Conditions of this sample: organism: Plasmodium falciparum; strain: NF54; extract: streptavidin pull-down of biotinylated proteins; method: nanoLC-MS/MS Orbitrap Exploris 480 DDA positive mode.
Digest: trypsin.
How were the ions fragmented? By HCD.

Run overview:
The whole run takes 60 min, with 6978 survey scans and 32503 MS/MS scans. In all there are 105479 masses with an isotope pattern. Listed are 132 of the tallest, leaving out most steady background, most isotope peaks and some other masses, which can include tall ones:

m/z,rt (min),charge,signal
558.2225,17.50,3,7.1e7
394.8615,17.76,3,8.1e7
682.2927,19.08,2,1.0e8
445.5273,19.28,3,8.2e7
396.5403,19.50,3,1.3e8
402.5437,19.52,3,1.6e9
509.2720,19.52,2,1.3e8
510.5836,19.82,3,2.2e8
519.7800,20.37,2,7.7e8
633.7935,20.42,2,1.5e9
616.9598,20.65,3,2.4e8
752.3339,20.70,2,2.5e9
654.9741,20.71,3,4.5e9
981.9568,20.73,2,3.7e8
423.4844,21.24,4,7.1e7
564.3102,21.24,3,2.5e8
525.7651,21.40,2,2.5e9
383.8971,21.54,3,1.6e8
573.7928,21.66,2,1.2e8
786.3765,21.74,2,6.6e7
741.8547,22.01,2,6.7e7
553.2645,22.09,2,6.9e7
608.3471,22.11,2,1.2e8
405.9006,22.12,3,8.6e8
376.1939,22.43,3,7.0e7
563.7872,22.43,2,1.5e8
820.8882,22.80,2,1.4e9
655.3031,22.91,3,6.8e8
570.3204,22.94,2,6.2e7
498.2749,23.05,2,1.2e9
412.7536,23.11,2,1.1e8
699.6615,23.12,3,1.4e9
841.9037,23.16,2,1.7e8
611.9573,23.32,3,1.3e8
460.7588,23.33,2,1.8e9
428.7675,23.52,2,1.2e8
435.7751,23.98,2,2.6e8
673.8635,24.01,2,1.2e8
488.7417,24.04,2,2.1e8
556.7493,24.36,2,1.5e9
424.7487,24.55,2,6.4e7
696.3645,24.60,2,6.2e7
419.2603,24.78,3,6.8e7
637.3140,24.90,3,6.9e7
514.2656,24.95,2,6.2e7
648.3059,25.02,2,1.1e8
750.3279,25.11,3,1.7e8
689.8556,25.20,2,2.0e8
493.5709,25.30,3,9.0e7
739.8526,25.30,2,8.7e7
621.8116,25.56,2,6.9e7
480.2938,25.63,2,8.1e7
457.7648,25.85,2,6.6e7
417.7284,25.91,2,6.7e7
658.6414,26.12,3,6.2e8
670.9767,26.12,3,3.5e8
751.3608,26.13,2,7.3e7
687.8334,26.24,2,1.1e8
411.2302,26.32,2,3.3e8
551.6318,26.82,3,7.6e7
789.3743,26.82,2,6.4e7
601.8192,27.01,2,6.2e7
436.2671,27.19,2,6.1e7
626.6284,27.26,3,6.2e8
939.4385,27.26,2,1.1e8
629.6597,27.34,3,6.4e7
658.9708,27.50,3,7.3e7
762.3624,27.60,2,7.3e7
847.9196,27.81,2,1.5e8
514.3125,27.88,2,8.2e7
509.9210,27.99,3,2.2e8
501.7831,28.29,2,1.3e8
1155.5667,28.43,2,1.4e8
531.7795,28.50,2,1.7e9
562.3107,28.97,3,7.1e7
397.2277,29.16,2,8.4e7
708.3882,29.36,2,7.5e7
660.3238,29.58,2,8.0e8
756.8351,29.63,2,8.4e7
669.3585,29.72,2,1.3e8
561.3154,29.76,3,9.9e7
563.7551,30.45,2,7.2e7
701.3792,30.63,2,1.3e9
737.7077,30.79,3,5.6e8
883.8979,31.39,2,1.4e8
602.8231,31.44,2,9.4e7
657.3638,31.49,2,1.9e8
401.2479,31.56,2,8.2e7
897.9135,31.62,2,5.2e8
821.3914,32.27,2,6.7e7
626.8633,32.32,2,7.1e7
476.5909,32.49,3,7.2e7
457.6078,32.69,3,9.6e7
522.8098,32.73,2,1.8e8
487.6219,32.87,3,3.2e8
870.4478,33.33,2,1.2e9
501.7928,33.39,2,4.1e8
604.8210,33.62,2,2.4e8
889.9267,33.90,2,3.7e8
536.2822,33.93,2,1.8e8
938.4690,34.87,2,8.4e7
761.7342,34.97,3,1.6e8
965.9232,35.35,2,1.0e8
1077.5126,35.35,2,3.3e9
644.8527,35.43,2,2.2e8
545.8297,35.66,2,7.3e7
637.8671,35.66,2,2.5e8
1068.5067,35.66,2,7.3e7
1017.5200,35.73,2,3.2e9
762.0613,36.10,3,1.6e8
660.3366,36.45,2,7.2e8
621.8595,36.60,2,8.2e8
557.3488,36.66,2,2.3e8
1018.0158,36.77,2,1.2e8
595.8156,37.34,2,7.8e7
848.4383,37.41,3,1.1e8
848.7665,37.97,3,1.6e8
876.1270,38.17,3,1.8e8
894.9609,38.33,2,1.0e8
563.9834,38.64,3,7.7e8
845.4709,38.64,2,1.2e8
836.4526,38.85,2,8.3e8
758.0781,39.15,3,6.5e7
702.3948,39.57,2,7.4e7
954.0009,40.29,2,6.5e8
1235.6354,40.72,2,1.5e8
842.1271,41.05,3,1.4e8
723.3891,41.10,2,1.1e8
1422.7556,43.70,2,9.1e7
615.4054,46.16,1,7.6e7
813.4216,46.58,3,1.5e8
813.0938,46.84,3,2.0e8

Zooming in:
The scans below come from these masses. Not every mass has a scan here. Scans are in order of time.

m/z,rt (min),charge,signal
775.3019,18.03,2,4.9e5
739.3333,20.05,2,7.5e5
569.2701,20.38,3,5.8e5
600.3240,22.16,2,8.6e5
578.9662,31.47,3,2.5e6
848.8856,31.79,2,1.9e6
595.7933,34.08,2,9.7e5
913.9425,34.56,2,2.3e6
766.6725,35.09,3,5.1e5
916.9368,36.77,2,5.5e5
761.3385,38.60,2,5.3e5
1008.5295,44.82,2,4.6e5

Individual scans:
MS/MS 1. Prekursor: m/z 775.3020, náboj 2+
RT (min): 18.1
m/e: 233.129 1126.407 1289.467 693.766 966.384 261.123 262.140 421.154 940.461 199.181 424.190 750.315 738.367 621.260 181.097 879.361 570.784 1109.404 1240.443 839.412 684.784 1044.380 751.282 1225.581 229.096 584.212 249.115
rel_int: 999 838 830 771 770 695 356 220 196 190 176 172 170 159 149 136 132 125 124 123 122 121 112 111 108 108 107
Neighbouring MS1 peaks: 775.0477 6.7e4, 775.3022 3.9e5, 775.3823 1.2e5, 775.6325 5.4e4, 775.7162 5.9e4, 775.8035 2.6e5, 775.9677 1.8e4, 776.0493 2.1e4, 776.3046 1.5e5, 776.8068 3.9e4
Interpretation: YPYC[Carbamidomethyl]SEENNMDK (99%)
Assignments: 233.129 = a_2, 261.123 = b_2, 262.140 = y_2, 421.154 = int(PYC[Carbamidomethyl]), 424.190 = b_3, 584.212 = b_4, 621.260 = y_5, 693.766 = y_11++, 750.315 = y_6, 879.361 = y_7, 966.384 = y_8, 1109.404 = y_9-NH3, 1126.407 = y_9, 1289.467 = y_10

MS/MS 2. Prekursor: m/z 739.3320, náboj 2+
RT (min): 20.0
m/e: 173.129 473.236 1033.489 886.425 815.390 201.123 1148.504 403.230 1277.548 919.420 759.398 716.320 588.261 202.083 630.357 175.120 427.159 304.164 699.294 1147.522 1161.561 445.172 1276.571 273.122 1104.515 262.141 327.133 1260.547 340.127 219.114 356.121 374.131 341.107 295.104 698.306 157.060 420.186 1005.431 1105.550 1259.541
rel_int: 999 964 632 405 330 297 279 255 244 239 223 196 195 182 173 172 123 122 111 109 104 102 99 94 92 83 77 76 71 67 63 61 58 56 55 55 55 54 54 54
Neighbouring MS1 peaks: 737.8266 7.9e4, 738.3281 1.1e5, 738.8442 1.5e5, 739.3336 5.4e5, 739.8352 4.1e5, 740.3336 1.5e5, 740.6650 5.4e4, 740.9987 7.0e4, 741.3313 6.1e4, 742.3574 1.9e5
Interpretation: GDSGGAFAVQDPNDK (99%)
Assignments: 202.083 = int(SGG), 219.114 = int(AF), 262.141 = y_2, 273.122 = int(SGGA), 356.121 = b_5-H2O, 374.131 = b_5, 427.159 = b_6-H2O, 445.172 = b_6, 473.236 = y_4, 588.261 = y_5, 698.306 = y_6-H2O, 699.294 = y_6-NH3, 716.320 = y_6, 815.390 = y_7, 886.425 = y_8, 1005.431 = b_11, 1033.489 = y_9, 1104.515 = y_10, 1161.561 = y_11
Probably mixed in: SIENNC[Carbamidomethyl]ENIVER/2 at m/z 738.84, with 175.120 = y_1, 201.123 = b_2, 304.164 = y_2, 403.230 = y_3, 630.357 = y_5, 759.398 = y_6, 1147.522 = y_9

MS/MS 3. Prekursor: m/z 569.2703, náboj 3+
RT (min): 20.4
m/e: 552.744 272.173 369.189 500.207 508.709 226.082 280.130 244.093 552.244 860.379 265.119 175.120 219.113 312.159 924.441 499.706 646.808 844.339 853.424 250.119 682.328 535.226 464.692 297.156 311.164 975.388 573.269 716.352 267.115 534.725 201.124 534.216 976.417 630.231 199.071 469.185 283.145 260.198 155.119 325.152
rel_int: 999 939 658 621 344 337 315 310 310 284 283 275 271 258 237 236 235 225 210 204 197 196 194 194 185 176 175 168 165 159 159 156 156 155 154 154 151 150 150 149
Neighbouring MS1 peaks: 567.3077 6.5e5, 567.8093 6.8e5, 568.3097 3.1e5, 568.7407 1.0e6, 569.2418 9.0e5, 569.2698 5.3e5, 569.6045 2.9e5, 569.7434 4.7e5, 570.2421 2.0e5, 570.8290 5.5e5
Interpretation: ENVAFYEHNNNNLK (99%)
Assignments: 226.082 = b_2-H2O, 244.093 = b_2, 260.198 = y_2, 325.152 = b_3-H2O, 552.744 = b_9++, 573.269 = y_9++, 646.808 = y_10++, 682.328 = y_11++, 853.424 = y_7

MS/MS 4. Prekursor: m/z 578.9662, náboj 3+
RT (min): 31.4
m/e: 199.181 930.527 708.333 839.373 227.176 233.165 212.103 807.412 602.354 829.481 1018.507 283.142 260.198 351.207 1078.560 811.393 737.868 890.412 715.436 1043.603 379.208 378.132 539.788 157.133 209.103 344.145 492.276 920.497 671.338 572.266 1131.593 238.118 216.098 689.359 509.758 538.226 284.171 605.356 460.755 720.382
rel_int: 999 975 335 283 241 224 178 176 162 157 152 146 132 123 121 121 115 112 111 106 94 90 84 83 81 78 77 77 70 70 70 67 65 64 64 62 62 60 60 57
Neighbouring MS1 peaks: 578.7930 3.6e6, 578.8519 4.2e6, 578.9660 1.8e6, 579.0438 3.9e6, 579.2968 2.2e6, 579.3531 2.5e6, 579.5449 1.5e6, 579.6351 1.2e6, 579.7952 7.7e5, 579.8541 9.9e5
Interpretation: LFDDIIKEENEEIK (90%)
Assignments: 233.165 = a_2, 260.198 = y_2, 509.758 = y_8++, 737.868 = y_12++, 890.412 = y_7, 1018.507 = y_8, 1131.593 = y_9

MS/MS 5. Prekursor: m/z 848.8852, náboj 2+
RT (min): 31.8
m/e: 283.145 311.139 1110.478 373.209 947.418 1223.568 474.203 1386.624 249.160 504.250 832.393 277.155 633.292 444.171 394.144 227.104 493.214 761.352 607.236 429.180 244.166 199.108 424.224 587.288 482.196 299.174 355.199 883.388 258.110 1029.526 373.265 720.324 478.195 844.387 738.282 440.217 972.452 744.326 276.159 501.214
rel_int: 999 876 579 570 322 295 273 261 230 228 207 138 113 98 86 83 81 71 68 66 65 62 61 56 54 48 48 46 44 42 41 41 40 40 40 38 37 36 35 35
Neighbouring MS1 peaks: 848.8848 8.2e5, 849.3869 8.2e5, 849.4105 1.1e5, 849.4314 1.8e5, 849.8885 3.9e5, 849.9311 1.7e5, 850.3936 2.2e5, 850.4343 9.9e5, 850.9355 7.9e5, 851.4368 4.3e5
Interpretation: YFYLYDAQEMPEK (99%)
Assignments: 199.108 = int(PE-CO), 227.104 = int(PE), 249.160 = int(YL-CO), 258.110 = int(QE), 276.159 = y_2, 277.155 = int(YL), 283.145 = a_2, 311.139 = b_2, 355.199 = y_3-H2O, 373.209 = y_3, 424.224 = int(FYL), 440.217 = int(YLY), 444.171 = int(DAQE), 474.203 = b_3, 478.195 = int(YDAQ), 504.250 = y_4, 587.288 = b_4, 633.292 = y_5, 744.326 = y_6-NH3, 761.352 = y_6, 832.393 = y_7, 947.418 = y_8, 1110.478 = y_9, 1223.568 = y_10, 1386.624 = y_11

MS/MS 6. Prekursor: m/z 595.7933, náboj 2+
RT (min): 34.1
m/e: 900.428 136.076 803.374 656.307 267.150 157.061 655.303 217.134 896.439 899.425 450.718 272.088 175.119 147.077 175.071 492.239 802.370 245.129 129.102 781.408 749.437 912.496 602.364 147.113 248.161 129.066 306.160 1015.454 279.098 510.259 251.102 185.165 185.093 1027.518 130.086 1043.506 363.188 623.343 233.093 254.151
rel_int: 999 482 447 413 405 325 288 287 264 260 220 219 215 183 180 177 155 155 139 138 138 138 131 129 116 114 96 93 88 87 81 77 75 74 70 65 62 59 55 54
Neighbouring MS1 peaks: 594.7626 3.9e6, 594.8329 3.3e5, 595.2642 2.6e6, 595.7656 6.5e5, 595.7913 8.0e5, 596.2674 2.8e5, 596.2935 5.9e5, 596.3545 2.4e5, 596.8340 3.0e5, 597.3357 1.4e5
Interpretation: FFDGTLFDTK (99%)
Assignments: 129.102 = y_1-H2O, 130.086 = y_1-NH3, 147.113 = y_1, 248.161 = y_2, 267.150 = a_2, 363.188 = y_3, 510.259 = y_4, 623.343 = y_5, 781.408 = y_7, 896.439 = y_8, 1043.506 = y_9
Probably mixed in: SSDPFYWMR/2 at m/z 594.76, with 175.071 = b_2, 175.119 = y_1, 306.160 = y_2, 492.239 = y_3, 655.303 = y_4, 802.370 = y_5, 899.425 = y_6

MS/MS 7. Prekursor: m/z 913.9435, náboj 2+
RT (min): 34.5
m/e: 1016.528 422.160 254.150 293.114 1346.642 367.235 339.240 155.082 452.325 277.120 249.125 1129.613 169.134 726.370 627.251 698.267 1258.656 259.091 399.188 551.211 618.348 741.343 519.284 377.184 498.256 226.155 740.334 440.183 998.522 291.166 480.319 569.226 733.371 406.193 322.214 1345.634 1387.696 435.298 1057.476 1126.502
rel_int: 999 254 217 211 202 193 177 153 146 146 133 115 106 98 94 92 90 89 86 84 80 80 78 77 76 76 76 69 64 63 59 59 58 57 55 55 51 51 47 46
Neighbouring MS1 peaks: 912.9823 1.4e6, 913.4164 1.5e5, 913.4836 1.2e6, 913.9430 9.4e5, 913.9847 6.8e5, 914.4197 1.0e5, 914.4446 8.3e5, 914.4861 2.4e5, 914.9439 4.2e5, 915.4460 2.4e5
Interpretation: EFYEEIPSVDVIDGSK (99%)
Assignments: 249.125 = a_2, 259.091 = int(EE), 277.120 = b_2, 291.166 = y_3, 293.114 = int(YE), 399.188 = int(PSVD), 406.193 = y_4, 422.160 = int(YEE), 440.183 = b_3, 498.256 = int(PSVDV), 519.284 = y_5, 551.211 = b_4-H2O, 569.226 = b_4, 618.348 = y_6, 698.267 = b_5, 733.371 = y_7, 998.522 = y_10-H2O, 1016.528 = y_10, 1129.613 = y_11, 1258.656 = y_12, 1387.696 = y_13

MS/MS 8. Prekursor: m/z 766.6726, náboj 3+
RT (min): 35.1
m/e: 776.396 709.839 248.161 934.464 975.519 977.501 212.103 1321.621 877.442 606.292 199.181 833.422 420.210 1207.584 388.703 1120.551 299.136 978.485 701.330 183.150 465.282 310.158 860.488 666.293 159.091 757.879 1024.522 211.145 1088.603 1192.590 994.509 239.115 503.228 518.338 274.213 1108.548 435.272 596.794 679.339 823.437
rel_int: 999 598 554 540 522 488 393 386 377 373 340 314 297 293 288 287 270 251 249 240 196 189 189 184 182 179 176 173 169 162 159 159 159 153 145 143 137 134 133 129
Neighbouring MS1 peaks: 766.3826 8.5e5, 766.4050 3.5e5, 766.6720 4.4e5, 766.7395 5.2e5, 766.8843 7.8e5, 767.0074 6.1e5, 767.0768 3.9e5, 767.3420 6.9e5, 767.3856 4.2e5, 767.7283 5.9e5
Interpretation: TTHYYYNDDTFTPEDLFR (90%)
Assignments: 388.703 = y_6++, 435.272 = y_3, 503.228 = b_4, 666.293 = b_5, 679.339 = y_5, 776.396 = y_6, 877.442 = y_7, 1024.522 = y_8, 1108.548 = y_9-NH3

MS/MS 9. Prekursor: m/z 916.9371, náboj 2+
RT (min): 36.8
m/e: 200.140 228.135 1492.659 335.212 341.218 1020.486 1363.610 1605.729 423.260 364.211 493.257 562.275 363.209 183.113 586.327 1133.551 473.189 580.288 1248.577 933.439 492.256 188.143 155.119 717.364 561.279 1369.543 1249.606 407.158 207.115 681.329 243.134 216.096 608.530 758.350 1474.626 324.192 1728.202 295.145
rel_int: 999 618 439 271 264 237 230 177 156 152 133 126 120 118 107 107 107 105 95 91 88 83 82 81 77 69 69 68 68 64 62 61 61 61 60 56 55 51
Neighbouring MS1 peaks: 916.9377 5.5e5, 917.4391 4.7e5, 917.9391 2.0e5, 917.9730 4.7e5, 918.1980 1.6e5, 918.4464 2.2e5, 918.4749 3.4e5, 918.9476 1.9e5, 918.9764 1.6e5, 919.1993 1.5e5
Interpretation: NLIEDDLSSEMYYIK (99%)
Assignments: 200.140 = a_2, 228.135 = b_2, 243.134 = int(IE), 324.192 = b_3-NH3, 341.218 = b_3, 423.260 = y_3, 473.189 = int(IEDD), 586.327 = y_4, 717.364 = y_5, 933.439 = y_7, 1020.486 = y_8, 1133.551 = y_9, 1248.577 = y_10, 1363.610 = y_11, 1474.626 = y_12-H2O, 1492.659 = y_12, 1605.729 = y_13

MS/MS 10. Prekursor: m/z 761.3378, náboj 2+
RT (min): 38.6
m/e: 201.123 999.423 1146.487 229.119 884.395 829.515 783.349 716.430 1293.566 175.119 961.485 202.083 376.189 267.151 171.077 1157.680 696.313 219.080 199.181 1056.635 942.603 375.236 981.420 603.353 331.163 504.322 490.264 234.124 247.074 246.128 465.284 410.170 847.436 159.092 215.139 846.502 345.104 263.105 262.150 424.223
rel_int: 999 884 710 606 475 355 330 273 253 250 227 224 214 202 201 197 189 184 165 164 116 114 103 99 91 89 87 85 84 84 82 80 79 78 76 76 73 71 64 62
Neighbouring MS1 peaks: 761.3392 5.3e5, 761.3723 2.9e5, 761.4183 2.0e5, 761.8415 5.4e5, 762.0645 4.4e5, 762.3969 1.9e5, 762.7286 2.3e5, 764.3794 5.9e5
Interpretation: DLFFDTSFNMER (99%)
Assignments: 175.119 = y_1, 201.123 = a_2, 229.119 = b_2, 263.105 = int(FD), 376.189 = b_3, 410.170 = int(FFD), 696.313 = y_5, 783.349 = y_6, 884.395 = y_7, 981.420 = y_8-H2O, 999.423 = y_8, 1146.487 = y_9, 1293.566 = y_10

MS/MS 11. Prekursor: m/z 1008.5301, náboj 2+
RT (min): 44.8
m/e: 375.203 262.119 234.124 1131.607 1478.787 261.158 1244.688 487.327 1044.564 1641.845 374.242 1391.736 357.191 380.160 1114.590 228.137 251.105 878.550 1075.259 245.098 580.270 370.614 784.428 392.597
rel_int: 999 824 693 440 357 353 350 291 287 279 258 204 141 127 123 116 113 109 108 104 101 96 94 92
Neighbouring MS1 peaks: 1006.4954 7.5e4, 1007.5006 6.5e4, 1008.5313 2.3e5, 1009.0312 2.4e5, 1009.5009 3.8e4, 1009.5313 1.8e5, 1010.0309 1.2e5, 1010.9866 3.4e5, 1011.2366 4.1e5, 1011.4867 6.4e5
Interpretation: NFLYSFLSSENNILLNK (99%)
Assignments: 228.137 = int(NI), 234.124 = a_2, 251.105 = int(YS), 261.158 = y_2, 262.119 = b_2, 357.191 = b_3-H2O, 374.242 = y_3, 375.203 = b_3, 487.327 = y_4, 1044.564 = y_9, 1114.590 = y_10-NH3, 1131.607 = y_10, 1244.688 = y_11, 1391.736 = y_12, 1478.787 = y_13, 1641.845 = y_14

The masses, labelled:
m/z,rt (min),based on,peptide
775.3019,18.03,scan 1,YPYC[Carbamidomethyl]SEENNMDK
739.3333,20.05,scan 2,GDSGGAFAVQDPNDK
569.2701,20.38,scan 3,ENVAFYEHNNNNLK
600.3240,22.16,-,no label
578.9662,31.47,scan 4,LFDDIIKEENEEIK
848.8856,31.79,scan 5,YFYLYDAQEMPEK
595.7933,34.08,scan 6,FFDGTLFDTK
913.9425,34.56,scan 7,EFYEEIPSVDVIDGSK
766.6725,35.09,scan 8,TTHYYYNDDTFTPEDLFR
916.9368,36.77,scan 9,NLIEDDLSSEMYYIK
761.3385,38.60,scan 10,DLFFDTSFNMER
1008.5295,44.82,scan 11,NFLYSFLSSENNILLNK